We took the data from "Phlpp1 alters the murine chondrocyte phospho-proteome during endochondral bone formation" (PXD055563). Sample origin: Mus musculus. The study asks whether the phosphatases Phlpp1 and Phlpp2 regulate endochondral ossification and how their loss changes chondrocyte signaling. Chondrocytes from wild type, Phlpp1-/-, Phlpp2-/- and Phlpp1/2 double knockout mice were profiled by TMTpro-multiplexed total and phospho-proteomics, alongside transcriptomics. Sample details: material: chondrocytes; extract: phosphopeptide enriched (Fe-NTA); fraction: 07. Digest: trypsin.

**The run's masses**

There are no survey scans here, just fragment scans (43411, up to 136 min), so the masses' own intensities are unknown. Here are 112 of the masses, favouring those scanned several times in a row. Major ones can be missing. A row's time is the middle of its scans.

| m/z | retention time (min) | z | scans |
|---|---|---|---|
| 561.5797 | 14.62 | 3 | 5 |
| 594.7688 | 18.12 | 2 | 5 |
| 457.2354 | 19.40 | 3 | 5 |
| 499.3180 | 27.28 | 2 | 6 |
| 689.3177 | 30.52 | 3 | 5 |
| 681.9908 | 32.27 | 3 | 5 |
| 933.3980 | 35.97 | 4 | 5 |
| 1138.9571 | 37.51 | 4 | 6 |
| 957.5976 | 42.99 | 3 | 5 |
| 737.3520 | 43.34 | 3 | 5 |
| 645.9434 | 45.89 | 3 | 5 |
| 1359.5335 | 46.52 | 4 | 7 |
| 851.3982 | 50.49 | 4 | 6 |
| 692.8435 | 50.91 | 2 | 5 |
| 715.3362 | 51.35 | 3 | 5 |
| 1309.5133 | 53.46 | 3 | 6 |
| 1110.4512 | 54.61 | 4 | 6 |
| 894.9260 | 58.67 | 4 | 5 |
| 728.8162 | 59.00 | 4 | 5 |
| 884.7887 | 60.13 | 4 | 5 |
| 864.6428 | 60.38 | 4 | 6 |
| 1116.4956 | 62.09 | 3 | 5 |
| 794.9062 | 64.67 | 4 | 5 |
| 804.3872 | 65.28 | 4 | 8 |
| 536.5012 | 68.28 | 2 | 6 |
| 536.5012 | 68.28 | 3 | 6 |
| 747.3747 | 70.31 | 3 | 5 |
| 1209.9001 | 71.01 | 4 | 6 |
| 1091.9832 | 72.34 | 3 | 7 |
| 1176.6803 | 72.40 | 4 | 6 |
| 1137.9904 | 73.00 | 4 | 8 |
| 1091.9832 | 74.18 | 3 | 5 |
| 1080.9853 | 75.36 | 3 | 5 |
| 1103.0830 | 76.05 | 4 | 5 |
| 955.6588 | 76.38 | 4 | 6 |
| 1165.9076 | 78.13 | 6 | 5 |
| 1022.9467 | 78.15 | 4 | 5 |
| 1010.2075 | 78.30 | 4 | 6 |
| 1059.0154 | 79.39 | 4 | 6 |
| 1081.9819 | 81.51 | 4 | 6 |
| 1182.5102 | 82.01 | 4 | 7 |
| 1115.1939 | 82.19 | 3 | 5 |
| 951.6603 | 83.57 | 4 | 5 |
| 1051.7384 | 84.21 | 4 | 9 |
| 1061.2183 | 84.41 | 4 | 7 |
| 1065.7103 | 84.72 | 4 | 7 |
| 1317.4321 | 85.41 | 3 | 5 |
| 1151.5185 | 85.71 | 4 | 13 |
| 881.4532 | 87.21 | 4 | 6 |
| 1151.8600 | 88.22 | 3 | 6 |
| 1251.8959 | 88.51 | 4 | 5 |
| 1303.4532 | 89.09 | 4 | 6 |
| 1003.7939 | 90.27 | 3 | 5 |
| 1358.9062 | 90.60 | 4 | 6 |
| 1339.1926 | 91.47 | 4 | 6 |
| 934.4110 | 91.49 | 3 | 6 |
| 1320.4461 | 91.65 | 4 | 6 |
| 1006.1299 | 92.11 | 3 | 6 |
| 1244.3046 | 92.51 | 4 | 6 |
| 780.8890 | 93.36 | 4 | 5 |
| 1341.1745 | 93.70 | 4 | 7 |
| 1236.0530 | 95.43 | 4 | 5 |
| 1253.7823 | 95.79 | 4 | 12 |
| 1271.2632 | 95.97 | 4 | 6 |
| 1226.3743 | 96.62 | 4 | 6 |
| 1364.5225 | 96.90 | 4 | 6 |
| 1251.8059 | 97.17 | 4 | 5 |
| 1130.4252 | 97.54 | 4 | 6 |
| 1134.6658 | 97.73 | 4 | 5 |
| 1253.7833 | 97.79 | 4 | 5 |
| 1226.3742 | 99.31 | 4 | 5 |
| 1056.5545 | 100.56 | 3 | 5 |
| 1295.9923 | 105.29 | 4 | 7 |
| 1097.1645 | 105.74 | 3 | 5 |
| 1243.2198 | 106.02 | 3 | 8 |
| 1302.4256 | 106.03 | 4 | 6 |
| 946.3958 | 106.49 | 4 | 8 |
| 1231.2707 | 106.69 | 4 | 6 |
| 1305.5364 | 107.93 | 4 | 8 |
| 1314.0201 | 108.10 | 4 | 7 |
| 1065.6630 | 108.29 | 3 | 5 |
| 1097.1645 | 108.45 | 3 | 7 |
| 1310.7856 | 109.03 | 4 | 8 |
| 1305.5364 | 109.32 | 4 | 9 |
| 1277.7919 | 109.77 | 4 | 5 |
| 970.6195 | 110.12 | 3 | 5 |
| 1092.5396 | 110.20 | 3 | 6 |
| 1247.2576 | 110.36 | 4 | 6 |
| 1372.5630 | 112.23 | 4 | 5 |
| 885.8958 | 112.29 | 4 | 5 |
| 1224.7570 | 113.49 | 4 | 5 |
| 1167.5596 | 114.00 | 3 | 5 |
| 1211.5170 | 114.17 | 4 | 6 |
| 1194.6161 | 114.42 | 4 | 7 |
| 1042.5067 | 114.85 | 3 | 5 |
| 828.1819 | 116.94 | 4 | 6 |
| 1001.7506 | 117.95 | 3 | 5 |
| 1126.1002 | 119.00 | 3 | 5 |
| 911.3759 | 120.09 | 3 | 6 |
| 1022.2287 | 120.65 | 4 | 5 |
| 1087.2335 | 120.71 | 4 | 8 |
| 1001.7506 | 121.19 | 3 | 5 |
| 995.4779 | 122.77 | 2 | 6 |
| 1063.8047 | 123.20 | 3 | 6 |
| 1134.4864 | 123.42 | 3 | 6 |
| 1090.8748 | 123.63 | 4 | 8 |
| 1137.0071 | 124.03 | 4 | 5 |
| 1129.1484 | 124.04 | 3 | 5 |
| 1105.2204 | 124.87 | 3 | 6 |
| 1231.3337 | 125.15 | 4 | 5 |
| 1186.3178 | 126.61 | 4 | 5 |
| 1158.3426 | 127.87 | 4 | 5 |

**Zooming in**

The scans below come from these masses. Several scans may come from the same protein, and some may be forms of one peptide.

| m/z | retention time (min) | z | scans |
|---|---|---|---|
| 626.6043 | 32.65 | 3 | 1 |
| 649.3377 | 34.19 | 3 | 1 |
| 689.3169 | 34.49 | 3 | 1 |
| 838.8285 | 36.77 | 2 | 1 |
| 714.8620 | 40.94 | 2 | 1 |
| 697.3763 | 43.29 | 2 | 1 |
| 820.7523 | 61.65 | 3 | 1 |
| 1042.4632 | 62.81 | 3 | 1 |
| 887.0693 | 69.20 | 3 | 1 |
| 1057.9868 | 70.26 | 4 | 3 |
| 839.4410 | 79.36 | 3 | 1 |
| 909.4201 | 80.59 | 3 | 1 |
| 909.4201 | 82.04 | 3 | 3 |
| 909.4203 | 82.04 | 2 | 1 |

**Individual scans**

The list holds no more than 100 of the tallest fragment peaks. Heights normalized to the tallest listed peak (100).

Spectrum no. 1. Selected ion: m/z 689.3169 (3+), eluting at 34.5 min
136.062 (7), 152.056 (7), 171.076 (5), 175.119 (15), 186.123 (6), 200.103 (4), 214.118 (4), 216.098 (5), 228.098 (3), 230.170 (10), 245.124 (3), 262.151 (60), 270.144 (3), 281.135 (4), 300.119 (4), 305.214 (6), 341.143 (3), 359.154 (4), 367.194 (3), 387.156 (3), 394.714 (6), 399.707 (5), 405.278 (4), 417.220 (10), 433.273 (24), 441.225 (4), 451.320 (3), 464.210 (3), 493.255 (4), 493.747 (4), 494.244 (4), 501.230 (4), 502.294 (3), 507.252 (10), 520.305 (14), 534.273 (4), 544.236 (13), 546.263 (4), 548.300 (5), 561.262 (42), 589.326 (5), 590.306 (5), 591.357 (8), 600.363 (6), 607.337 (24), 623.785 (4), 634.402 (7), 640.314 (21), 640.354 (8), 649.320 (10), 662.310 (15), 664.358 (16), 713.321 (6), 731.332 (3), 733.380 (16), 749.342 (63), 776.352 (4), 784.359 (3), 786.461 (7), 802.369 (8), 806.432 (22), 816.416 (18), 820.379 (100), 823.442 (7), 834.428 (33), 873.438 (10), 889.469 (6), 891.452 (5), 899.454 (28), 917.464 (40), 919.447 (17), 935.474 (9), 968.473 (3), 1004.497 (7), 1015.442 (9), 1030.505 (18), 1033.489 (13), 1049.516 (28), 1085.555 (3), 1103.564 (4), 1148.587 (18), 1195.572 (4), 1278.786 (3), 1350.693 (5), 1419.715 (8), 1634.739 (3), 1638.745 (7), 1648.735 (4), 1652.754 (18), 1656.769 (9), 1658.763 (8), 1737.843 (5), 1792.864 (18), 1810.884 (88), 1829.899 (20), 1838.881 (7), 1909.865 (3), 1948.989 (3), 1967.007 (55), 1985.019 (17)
ID: (tmtpro)-QSSGS(ph)TTNVASTPSDSR - 95%
Annotated peaks: 820.379 y8, 749.342 y7, 262.151 y2, 561.262 y5, 834.428 b6-H3PO4, 1049.516 b8-H3PO4, 607.337 b3, 433.273 b1, 1148.587 b9-H3PO4, 919.447 y9, 733.380 b5-H3PO4, 664.358 b4, 175.119 y1, 662.310 y6, 520.305 b2, 1033.489 y10, 544.236 y5-NH3, 935.474 b7-H3PO4, 1015.442 b7-H2O, 802.369 y8-H2O, 186.123 internal NV-CO, 305.214 tag ion, 590.306 b3-NH3, 589.326 b3-H2O, 216.098 internal TN, 300.119 internal PSD, 214.118 internal NV, 281.135 y5²⁺, 405.278 a1, 502.294 b2-H2O, 245.124 y2-NH3, 464.210 y4, 731.332 y7-H2O

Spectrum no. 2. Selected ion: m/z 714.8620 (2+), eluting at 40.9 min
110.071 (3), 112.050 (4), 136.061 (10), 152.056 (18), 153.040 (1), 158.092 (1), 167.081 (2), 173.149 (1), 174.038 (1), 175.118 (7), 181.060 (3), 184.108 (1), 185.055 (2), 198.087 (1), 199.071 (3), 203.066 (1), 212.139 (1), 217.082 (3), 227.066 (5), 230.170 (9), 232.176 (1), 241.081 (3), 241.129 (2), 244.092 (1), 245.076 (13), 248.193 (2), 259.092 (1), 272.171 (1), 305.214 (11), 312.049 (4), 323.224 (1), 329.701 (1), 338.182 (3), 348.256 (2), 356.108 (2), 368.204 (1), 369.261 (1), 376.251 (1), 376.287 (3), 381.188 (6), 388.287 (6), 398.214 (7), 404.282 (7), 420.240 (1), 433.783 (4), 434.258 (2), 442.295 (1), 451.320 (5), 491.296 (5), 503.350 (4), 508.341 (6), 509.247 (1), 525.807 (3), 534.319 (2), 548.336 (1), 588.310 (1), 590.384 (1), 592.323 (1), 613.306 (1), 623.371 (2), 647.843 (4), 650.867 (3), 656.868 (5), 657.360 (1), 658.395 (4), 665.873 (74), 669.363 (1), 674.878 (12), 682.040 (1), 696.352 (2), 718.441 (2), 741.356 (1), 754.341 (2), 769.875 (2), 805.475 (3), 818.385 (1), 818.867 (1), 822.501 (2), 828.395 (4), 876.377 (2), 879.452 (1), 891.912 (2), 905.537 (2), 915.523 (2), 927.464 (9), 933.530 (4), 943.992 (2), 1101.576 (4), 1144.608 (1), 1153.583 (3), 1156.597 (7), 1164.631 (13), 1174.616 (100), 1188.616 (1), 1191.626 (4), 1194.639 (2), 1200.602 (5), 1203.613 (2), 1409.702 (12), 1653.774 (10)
ID: (tmtpro)-VVSQSQPGS(ph)R - 99%
Annotated peaks: 665.873 prec-H3PO4²⁺, 305.214 tag ion, 927.464 y9-H3PO4, 175.118 y1, 404.282 b1, 398.214 y4-H3PO4, 828.395 y8-H3PO4, 933.530 b6, 503.350 b2, 376.287 a1, 805.475 b5, 718.441 b4, 915.523 b6-H2O, 905.537 a6, 613.306 y6-H3PO4, 590.384 b3, 741.356 y7-H3PO4, 158.092 y1-NH3

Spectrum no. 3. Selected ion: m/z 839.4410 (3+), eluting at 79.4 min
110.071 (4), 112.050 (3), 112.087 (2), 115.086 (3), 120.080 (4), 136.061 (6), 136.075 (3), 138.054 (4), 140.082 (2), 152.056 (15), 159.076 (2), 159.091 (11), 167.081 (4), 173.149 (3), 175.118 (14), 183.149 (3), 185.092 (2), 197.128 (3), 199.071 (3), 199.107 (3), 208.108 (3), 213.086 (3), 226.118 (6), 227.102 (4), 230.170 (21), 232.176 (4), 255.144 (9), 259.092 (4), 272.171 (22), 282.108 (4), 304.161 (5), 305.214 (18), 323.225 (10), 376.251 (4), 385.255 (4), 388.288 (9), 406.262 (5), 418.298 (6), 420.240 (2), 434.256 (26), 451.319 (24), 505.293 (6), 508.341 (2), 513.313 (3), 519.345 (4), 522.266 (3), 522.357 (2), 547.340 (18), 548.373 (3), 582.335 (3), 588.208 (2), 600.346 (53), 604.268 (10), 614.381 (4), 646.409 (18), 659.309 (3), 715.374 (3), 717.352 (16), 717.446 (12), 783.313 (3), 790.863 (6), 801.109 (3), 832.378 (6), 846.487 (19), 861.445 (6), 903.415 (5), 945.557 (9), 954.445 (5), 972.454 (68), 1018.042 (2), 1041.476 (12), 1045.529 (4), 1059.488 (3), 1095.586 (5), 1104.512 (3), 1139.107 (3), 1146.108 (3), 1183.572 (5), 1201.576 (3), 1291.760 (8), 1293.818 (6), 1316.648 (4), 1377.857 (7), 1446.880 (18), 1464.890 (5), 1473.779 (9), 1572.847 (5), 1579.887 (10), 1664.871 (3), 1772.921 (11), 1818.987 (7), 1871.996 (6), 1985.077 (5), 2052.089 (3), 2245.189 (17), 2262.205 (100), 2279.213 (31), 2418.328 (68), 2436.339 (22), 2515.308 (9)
ID: (tmtpro)-EIVAEVK(tmtpro)S(ph)PC(cam)DSQIPR - 99%
Annotated peaks: 972.454 y8, 600.346 y5, 434.256 b1, 272.171 y2, 846.487 b5, 547.340 b2, 646.409 b3, 1446.880 b8-H3PO4, 305.214 tag ion, 175.118 y1, 717.446 b4, 1041.476 y9-H3PO4, 1772.921 y13-H3PO4, 1473.779 y10-H3PO4, 255.144 y2-NH3, 945.557 b6, 1818.987 b11-H3PO4, 1377.857 b7, 1871.996 y14-H3PO4, 954.445 y8-H2O, 1985.077 y15-H3PO4, 1572.847 y11-H3PO4, 406.262 a1, 385.255 y3, 519.345 a2, 715.374 y6, 513.313 y4, 582.335 y5-H2O, 112.087 Imm-R-NH3, 588.208 internal PC(cam)DSQ

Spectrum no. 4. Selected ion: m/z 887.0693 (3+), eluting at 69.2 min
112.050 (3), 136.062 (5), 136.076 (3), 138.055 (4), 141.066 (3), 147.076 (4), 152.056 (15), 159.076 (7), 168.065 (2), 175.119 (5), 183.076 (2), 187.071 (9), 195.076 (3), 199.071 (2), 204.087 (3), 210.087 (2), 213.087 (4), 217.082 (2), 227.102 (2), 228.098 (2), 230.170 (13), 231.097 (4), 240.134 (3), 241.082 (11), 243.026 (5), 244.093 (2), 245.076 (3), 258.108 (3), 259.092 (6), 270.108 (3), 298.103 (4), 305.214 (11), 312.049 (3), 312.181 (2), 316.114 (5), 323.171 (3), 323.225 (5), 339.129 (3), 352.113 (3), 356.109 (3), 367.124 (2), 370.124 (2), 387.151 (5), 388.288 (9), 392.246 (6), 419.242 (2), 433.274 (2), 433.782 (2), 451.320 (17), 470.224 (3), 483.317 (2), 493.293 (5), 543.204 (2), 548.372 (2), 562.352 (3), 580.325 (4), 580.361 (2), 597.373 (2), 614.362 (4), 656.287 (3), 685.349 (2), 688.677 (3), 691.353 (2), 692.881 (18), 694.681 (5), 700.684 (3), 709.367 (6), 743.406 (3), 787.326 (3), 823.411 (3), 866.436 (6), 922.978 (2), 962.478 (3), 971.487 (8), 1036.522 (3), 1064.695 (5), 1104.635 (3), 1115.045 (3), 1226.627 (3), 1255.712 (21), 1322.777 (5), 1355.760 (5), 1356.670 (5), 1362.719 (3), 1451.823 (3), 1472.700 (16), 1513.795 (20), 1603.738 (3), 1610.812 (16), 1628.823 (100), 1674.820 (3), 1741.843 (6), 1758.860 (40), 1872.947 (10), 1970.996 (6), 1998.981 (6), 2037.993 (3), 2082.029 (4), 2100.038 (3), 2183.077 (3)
ID: (tmtpro)-STSENK(tmtpro)EEDMLS(ph)GTEADAG - 95%
Annotated peaks: 1628.823 b9, 1255.712 b6, 1513.795 b8, 692.881 b7²⁺, 1610.812 b9-H2O, 305.214 tag ion, 1872.947 b11, 971.487 b12-H3PO4²⁺, 709.367 b4, 1741.843 b10-H2O, 1998.981 b13-H3PO4, 392.246 b1, 493.293 b2, 316.114 internal EAD, 387.151 internal EADA, 147.076 y2, 580.325 b3, 298.103 internal EAD-H2O, 258.108 internal ADA, 823.411 b5, 1115.045 b15-H3PO4²⁺, 2100.038 b14-H3PO4, 244.093 y3-H2O, 691.353 b4-H2O

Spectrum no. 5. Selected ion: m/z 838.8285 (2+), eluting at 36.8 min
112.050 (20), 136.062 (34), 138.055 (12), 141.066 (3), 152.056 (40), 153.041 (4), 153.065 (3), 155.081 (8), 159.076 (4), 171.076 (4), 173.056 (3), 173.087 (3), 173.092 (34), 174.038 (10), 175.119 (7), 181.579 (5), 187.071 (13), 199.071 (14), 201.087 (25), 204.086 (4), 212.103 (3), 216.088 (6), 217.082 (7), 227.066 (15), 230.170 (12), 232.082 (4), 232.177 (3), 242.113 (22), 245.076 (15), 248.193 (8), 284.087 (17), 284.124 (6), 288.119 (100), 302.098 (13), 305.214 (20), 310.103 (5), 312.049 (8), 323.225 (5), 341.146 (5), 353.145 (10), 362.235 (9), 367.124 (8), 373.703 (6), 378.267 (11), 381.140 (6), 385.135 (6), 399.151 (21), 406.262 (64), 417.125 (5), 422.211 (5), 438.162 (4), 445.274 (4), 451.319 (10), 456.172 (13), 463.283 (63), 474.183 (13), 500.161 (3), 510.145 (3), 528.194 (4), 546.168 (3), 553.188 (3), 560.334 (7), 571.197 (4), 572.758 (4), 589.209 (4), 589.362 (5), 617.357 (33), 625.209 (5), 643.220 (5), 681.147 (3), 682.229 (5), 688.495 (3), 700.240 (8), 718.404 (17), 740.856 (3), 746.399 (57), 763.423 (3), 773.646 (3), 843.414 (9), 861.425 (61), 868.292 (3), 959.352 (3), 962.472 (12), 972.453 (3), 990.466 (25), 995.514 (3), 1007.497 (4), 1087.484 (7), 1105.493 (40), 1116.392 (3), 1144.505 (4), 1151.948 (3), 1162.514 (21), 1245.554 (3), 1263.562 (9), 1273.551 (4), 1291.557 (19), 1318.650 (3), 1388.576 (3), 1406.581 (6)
ID: (tmtpro)-TGPGEDEDGEDT(ph)A - 99%
Annotated peaks: 288.119 y3-H3PO4, 406.262 b1, 463.283 b2, 861.425 b6, 746.399 b5, 1105.493 b8, 173.092 y2-H3PO4, 617.357 b4, 990.466 b7, 399.151 internal PGED, 1162.514 b9, 305.214 tag ion, 1291.557 b10, 284.087 internal GED-H2O, 718.404 a5, 245.076 internal ED, 227.066 internal ED-H2O, 302.098 internal GED, 474.183 y5-H3PO4, 187.071 internal GE, 962.472 a7, 378.267 a1, 843.414 b6-H2O, 1263.562 a10, 155.081 internal GP, 217.082 internal ED-CO, 1087.484 b8-H2O, 560.334 b3, 284.124 internal PGE, 1406.581 b11, 643.220 internal PGEDED, 341.146 internal GPGE, 589.362 a4, 417.125 internal DEDG, 445.274 b2-H2O, 1273.551 b10-H2O, 1144.505 b9-H2O, 528.194 internal PGEDE, 159.076 internal GE-CO, 589.209 y6-H3PO4, 212.103 internal GPG, 173.056 internal DG, 1388.576 b11-H2O, 972.453 b7-H2O, 1116.392 y11-H3PO4

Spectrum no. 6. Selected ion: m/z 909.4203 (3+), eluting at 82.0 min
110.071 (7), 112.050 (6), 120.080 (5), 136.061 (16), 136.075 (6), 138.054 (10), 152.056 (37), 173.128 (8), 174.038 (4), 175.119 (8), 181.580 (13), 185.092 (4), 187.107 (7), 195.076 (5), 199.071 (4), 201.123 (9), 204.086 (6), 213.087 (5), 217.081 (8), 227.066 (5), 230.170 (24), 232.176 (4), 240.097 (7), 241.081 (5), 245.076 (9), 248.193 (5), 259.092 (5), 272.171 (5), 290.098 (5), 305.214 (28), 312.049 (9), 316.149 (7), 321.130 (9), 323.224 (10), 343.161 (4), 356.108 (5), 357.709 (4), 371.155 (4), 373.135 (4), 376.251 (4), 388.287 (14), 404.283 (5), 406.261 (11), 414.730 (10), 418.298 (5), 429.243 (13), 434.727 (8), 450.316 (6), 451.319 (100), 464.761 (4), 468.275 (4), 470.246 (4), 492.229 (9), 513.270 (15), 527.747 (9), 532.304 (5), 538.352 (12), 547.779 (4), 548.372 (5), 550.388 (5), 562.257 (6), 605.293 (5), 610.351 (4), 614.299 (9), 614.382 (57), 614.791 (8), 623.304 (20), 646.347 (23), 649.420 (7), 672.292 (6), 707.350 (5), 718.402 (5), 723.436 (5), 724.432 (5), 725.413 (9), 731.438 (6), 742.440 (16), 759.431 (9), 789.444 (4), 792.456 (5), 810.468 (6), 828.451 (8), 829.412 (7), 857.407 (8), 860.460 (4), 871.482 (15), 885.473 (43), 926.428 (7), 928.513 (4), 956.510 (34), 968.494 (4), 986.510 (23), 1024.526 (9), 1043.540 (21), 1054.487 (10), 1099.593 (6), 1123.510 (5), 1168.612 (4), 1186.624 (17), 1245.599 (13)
ID: (tmtpro)-TGS(ph)NIS(ph)GASSDVSLDEQYK(tmtpro) - 98%
Annotated peaks: 451.319 y1, 614.382 y2, 305.214 tag ion, 646.347 b4-H3PO4, 986.510 y5, 1186.624 y7, 742.440 y3, 871.482 y4, 406.261 b1, 1054.487 b8-H3PO4, 725.413 y3-NH3, 759.431 b5-H3PO4, 857.407 b5, 926.428 b6-H3PO4, 829.412 a5, 316.149 internal SLD, 136.075 Imm-Y, 1099.593 y6, 724.432 y3-H2O, 290.098 internal SSD, 532.304 b3-H3PO4, 373.135 internal DEQ, 968.494 y5-H2O, 1168.612 y7-H2O

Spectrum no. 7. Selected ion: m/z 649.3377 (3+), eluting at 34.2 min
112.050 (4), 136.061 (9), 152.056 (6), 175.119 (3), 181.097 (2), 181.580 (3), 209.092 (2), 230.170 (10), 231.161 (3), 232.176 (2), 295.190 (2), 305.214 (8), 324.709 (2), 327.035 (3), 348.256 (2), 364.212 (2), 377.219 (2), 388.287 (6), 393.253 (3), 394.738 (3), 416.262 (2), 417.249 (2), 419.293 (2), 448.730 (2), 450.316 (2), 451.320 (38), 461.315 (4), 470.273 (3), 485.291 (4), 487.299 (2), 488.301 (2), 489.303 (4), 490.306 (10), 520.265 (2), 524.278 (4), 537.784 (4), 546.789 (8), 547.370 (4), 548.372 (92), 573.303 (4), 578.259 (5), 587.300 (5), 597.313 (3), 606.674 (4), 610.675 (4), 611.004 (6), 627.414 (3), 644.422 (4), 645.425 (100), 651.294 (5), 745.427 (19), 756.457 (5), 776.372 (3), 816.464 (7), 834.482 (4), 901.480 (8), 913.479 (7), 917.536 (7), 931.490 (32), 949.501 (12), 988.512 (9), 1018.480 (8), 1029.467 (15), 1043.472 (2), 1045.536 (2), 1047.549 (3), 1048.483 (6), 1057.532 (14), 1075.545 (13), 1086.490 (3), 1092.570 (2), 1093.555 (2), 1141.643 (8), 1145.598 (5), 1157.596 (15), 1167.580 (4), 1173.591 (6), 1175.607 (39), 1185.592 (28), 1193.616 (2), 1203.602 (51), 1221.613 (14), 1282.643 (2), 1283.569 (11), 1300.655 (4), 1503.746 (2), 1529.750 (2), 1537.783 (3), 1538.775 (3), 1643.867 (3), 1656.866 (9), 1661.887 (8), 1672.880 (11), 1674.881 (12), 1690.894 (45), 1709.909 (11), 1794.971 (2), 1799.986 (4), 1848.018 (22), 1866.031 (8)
ID: (tmtpro)-RQSS(ph)ADGSQPPK(tmtpro) - 65% or (tmtpro)-RQS(ph)SADGSQPPK(tmtpro) - 30%
Annotated peaks (best match): 645.425 y3, 548.372 y2, 1203.602 b9-H3PO4, 451.320 y1, 931.490 b6-H3PO4, 745.427 b4-H3PO4, 1029.467 b6, 1075.545 b8-H3PO4, 1283.569 b9-H2O, 988.512 b7-H3PO4, 305.214 tag ion, 816.464 b5-H3PO4, 917.536 y6, 651.294 b9²⁺, 756.457 y4-NH3, 578.259 b8-H2O²⁺, 1300.655 b10-H3PO4, 461.315 b1, 1086.490 b7, 627.414 y3-H2O, 231.161 b1²⁺, 295.190 b2²⁺

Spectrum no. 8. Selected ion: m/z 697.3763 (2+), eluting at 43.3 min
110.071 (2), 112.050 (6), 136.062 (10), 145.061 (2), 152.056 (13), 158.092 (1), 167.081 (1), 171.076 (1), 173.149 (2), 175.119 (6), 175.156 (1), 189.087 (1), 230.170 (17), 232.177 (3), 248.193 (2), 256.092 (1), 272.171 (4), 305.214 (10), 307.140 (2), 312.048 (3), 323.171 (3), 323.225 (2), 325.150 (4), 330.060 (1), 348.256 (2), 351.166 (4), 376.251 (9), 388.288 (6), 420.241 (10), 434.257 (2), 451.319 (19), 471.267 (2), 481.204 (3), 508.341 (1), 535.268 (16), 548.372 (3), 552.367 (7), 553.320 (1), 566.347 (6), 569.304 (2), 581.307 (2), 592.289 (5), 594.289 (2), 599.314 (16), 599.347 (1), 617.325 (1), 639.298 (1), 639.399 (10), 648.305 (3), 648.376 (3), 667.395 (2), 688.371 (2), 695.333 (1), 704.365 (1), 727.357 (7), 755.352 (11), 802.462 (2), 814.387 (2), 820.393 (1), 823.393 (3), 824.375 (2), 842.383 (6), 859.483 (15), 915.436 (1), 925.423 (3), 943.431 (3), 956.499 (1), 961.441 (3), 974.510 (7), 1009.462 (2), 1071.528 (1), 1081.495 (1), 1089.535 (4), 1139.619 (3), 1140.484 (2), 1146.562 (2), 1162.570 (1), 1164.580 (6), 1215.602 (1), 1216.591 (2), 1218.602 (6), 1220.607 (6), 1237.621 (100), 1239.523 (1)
ID: (tmtpro)-DDGYSTK(tmtpro) - 99%
Annotated peaks: 451.319 y1, 535.268 b2, 859.483 y5, 755.352 b4, 305.214 tag ion, 639.399 y3, 420.241 b1, 552.367 y2, 974.510 y6, 727.357 a4, 842.383 b5, 592.289 b3, 943.431 b6, 925.423 b6-H2O, 688.371 prec-H2O²⁺, 802.462 y4, 824.375 b5-H2O, 814.387 a5, 956.499 y6-H2O, 915.436 a6

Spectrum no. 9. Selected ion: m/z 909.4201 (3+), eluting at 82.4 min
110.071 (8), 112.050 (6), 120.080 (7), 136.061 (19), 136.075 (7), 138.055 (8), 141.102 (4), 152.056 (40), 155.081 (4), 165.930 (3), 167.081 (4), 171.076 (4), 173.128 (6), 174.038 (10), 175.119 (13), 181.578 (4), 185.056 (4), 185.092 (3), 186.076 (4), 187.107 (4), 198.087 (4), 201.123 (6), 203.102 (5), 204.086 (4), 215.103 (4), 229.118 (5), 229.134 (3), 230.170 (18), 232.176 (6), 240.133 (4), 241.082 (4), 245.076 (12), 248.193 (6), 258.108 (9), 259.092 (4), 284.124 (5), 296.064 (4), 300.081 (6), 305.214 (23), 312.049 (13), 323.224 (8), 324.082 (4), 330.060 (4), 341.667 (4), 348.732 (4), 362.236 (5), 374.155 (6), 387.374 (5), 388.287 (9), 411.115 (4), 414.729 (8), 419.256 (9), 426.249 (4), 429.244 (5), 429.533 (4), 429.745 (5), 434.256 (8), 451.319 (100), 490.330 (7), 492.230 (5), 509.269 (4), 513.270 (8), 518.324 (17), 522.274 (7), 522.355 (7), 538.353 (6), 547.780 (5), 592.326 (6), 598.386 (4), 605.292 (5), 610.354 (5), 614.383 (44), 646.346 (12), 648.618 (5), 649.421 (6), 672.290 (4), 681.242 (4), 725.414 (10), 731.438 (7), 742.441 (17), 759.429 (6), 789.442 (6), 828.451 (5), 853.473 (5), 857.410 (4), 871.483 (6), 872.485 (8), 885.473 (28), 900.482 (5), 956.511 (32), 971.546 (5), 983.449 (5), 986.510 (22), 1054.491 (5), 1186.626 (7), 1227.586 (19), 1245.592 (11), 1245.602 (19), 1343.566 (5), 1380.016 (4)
The same precursor as scan 6 and at about the same time. Recurring here: scan 6's b5, y1, y2, y3, y4, y5 and y7.
ID: (tmtpro)-TGS(ph)NIS(ph)GASSDVSLDEQYK(tmtpro) - 85% or (tmtpro)-T(ph)GSNIS(ph)GASSDVSLDEQYK(tmtpro) - 15%
Annotated peaks (best match): 451.319 y1, 614.383 y2, 305.214 tag ion, 986.510 y5, 742.441 y3, 646.346 b4-H3PO4, 725.414 y3-NH3, 136.075 Imm-Y, 1186.626 y7, 871.483 y4, 759.429 b5-H3PO4, 1054.491 b8-H3PO4, 983.449 b7-H3PO4, 853.473 y4-H2O, 296.064 internal S(ph)GA, 857.410 b5

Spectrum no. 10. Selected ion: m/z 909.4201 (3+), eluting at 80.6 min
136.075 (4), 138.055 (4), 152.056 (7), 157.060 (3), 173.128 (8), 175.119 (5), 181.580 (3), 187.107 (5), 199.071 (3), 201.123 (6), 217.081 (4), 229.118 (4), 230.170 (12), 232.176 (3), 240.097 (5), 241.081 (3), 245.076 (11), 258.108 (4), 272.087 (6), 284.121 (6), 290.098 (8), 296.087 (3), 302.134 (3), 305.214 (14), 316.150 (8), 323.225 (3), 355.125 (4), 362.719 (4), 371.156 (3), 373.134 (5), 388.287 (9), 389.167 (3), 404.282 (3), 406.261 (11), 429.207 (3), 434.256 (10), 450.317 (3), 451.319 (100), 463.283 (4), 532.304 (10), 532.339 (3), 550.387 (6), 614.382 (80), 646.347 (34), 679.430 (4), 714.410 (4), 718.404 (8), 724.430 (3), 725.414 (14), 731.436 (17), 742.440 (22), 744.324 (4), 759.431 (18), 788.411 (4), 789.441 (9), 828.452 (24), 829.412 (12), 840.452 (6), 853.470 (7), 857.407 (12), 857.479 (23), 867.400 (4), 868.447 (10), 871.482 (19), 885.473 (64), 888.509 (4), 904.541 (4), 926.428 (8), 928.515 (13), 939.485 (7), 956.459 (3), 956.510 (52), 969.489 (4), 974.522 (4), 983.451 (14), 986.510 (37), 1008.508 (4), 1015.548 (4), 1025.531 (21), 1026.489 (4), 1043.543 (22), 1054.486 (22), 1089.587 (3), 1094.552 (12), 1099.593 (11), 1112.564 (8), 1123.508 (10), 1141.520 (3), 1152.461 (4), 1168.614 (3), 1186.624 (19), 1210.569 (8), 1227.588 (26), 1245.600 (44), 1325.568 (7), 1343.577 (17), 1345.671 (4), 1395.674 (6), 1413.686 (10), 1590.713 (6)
The same precursor as scan 9, but 2 min earlier. Shared peaks include scan 9's b5, y1, y2, y3, y4, y5 and y7.
ID: (tmtpro)-TGS(ph)NIS(ph)GASSDVSLDEQYK(tmtpro) - 98%
Annotated peaks: 451.319 y1, 614.382 y2, 986.510 y5, 646.347 b4-H3PO4, 742.440 y3, 1054.486 b8-H3PO4, 1186.624 y7, 871.482 y4, 759.431 b5-H3PO4, 1343.577 b11-H3PO4, 305.214 tag ion, 983.451 b7-H3PO4, 725.414 y3-NH3, 829.412 a5, 857.407 b5, 406.261 b1, 1099.593 y6, 245.076 internal DE, 532.304 b3-H3PO4, 290.098 internal SSD, 316.150 internal SLD, 926.428 b6-H3PO4, 173.128 internal SL-CO, 853.470 y4-H2O, 284.121 internal SDV-H2O, 272.087 internal SSD-H2O, 201.123 internal SL, 240.097 internal EQ-H2O, 373.134 internal DEQ, 187.107 internal VS, 229.118 internal LD, 136.075 Imm-Y, 258.108 internal EQ, 217.081 internal DE-CO, 969.489 y5-NH3, 744.324 b4, 355.125 internal DEQ-H2O, 463.283 b2, 1152.461 b8, 302.134 internal SDV, 1141.520 b9-H3PO4, 389.167 internal SSDV, 724.430 y3-H2O, 1168.614 y7-H2O

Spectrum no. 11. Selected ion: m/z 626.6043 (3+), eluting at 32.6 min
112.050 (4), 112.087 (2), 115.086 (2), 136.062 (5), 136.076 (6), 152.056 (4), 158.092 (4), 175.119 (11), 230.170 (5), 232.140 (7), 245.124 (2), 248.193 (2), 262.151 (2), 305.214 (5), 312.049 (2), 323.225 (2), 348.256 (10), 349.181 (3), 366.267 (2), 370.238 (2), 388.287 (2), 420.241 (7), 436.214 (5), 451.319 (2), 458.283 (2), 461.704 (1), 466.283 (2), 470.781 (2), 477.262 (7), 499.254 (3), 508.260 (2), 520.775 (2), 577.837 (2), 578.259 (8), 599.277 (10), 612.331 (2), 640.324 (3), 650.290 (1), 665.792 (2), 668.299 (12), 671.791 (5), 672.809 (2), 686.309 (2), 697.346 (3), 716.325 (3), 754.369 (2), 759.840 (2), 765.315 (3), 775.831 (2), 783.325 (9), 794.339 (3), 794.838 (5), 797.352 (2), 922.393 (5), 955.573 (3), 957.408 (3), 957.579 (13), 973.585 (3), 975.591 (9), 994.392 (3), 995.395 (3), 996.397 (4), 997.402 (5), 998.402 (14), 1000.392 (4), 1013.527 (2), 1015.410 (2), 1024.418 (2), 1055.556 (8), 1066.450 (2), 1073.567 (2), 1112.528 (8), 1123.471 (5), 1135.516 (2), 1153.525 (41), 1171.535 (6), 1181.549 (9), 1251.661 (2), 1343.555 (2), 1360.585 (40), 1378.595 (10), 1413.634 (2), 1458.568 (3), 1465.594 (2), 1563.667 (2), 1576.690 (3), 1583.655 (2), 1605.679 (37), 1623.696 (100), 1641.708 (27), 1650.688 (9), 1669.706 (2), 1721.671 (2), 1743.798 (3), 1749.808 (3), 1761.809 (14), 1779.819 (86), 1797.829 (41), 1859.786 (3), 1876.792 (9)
ID: (tmtpro)-DGYGGSRDS(ph)YSSSR - 99%
Annotated peaks: 1360.585 y13-H3PO4, 668.299 y6-H3PO4, 175.119 y1, 599.277 y5, 1181.549 b9-H3PO4, 783.325 y7-H3PO4, 1112.528 b8, 477.262 b2, 420.241 b1, 136.076 Imm-Y, 436.214 y4, 305.214 tag ion, 158.092 y1-NH3, 499.254 b7²⁺, 697.346 b4, 716.325 b11-H3PO4²⁺, 765.315 b11²⁺, 349.181 y3, 1458.568 y13, 640.324 b3, 754.369 b5, 262.151 y2, 672.809 b10-H3PO4²⁺, 759.840 b12-H3PO4²⁺, 112.087 Imm-R-NH3, 612.331 a3, 245.124 y2-NH3

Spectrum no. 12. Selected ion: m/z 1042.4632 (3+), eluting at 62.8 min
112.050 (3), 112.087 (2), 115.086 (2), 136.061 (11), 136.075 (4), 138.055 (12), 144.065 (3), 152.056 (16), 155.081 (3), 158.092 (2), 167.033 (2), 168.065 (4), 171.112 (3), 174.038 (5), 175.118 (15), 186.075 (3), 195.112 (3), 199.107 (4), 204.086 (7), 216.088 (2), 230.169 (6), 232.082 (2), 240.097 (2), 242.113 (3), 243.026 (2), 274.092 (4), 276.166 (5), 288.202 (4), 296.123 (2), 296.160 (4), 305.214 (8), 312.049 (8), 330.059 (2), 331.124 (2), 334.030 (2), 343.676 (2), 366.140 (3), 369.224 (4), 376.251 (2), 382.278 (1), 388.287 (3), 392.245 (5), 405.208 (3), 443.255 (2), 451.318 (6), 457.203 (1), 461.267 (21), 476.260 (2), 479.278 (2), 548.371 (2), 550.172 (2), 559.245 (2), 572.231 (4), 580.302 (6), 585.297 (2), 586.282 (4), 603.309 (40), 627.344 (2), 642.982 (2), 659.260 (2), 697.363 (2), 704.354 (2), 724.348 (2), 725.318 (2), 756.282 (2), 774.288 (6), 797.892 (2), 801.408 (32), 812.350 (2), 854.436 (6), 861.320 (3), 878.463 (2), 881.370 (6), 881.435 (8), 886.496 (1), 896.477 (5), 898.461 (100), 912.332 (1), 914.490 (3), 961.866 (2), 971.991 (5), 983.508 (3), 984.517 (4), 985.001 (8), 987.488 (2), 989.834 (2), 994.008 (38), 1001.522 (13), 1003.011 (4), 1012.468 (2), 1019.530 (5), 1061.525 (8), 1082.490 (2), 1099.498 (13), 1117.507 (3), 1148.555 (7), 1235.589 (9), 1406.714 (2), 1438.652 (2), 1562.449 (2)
ID: (tmtpro)-SS(ph)PSSSLSPGSGGTDSDSSYPPTPTTER - 80%
Annotated peaks: 898.461 y8, 603.309 y5, 801.408 y7, 461.267 b2-H3PO4, 175.118 y1, 1099.498 b8-H2O, 1235.589 y11, 305.214 tag ion, 1061.525 y9, 881.435 y8-NH3, 1148.555 y10, 392.245 b1, 1019.530 b8-H3PO4, 199.107 internal PT, 296.160 internal PPT, 586.282 y5-NH3, 136.075 Imm-Y, 195.112 internal PP, 242.113 internal SPG, 171.112 internal PT-CO, 405.208 y3, 155.081 internal PG, 1117.507 b8, 559.245 b2, 725.318 b4-H2O, 1012.468 b7-H2O, 704.354 y6, 812.350 b5-H2O, 158.092 y1-NH3, 343.676 y6-H2O²⁺, 331.124 internal GGTD, 112.087 Imm-R-NH3, 585.297 y5-H2O, 457.203 internal PGSGGT

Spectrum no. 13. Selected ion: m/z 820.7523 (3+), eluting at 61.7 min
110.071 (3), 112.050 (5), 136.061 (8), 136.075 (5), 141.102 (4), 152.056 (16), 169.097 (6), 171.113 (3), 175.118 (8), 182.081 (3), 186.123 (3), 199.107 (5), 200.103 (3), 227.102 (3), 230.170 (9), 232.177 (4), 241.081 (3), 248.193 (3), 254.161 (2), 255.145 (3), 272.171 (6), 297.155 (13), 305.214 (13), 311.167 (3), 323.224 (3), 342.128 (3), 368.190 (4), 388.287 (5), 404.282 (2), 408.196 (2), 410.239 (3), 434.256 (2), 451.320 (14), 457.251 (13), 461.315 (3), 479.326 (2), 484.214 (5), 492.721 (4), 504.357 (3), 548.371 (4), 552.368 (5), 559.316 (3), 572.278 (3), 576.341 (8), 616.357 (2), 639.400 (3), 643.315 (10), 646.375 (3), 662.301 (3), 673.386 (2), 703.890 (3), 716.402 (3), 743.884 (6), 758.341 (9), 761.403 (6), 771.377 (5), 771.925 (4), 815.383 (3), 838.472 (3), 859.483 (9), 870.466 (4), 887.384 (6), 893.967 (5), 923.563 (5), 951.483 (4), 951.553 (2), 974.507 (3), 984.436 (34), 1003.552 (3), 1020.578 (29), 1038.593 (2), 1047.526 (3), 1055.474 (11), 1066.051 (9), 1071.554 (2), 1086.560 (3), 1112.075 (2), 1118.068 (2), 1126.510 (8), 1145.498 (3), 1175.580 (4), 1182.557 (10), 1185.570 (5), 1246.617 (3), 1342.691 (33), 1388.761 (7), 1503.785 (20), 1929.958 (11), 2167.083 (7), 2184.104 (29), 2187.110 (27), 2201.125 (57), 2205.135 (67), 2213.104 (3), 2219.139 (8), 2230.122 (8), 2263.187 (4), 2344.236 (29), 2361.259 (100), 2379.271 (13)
Compared with scan 8, this peptide measures about 1066.50 Da heavier. Recurring here: scan 8's y1, y2, y3, y5 and y6.
ID: (tmtpro)-RDVYLS(ph)PRDDGYSTK(tmtpro) - 95%
Annotated peaks: 1342.691 y9, 1020.578 b6-H3PO4, 1503.785 b10-H3PO4, 451.320 y1, 305.214 tag ion, 859.483 y5, 576.341 b2, 1388.761 b9-H3PO4, 923.563 a5, 893.967 y13-H3PO4²⁺, 136.075 Imm-Y, 552.368 y2, 951.483 y14-H3PO4²⁺, 639.400 y3, 461.315 b1, 838.472 b4, 559.316 b2-NH3, 974.507 y6, 951.553 b5

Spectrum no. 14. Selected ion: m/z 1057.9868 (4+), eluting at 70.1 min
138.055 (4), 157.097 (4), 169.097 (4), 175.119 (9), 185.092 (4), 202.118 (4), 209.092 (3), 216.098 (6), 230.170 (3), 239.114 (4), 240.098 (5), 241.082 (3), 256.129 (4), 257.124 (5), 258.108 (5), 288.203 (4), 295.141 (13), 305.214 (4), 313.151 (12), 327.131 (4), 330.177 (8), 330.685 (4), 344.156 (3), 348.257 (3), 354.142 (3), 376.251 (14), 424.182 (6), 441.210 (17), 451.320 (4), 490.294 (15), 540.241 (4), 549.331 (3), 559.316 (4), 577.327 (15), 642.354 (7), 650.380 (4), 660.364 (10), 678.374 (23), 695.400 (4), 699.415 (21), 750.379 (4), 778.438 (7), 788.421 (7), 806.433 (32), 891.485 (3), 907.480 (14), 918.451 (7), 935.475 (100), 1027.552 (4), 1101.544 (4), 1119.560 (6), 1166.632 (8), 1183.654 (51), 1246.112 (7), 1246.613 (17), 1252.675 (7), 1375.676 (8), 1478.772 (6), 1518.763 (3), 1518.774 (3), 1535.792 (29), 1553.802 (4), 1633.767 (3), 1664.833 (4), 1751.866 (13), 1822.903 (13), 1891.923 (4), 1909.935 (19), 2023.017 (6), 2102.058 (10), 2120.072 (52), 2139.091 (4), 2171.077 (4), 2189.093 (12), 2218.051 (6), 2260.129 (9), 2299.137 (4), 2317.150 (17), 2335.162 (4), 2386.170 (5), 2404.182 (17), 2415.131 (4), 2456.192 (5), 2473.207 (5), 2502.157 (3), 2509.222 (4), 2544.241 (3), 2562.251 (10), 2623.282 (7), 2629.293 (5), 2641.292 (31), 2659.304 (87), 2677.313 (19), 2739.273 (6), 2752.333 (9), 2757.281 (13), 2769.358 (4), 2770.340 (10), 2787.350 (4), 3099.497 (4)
ID: no confident match

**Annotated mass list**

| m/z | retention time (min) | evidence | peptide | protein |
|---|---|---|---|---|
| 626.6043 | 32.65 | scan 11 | (tmtpro)-DGYGGSRDS(ph)YSSSR | Rbmxl1 (or a close relative) |
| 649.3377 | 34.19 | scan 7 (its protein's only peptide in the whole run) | (tmtpro)-RQSS(ph)ADGSQPPK(tmtpro) (site uncertain) | Rbbp5 (rests on one peptide) |
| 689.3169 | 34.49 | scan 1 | (tmtpro)-QSSGS(ph)TTNVASTPSDSR | Clasp1 |
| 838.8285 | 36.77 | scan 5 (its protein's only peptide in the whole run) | (tmtpro)-TGPGEDEDGEDT(ph)A | Inf2 (rests on one peptide) |
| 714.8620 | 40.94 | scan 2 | (tmtpro)-VVSQSQPGS(ph)R | Clasp1 |
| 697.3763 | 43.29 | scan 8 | (tmtpro)-DDGYSTK(tmtpro) | Rbmxl1 (or a close relative) |
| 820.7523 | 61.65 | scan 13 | (tmtpro)-RDVYLS(ph)PRDDGYSTK(tmtpro) | Rbmxl1 (or a close relative) |
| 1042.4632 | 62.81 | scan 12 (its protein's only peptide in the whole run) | (tmtpro)-SS(ph)PSSSLSPGSGGTDSDSSYPPTPTTER (uncertain) | Clmn, if the peptide is right (rests on one peptide) |
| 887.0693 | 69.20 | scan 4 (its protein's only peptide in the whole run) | (tmtpro)-STSENK(tmtpro)EEDMLS(ph)GTEADAG | Lrrc47 (rests on one peptide) |
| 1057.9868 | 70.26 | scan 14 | unassigned | - |
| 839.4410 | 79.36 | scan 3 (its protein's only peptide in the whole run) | (tmtpro)-EIVAEVK(tmtpro)S(ph)PC(cam)DSQIPR | Resf1 (rests on one peptide) |
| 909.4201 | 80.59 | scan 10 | (tmtpro)-TGS(ph)NIS(ph)GASSDVSLDEQYK(tmtpro) | Osbp |
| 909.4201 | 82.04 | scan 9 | (tmtpro)-TGS(ph)NIS(ph)GASSDVSLDEQYK(tmtpro) (site uncertain) | Osbp |
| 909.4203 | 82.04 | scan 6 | (tmtpro)-TGS(ph)NIS(ph)GASSDVSLDEQYK(tmtpro) | Osbp |

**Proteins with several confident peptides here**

- Scans 1 and 2: 2 peptides of CLIP-associating protein 1 (Clasp1, A0A087WNW8). These scans cover residues 661-677 and 684-693 of its 1475 residues.
- Scans 8, 11 and 13: 3 peptides of RNA binding motif protein, X-linked-like-1 (Rbmxl1, Q91VM5). These scans cover residues 200-214 and 315-328 of its 388 residues. Each could also come from a close relative.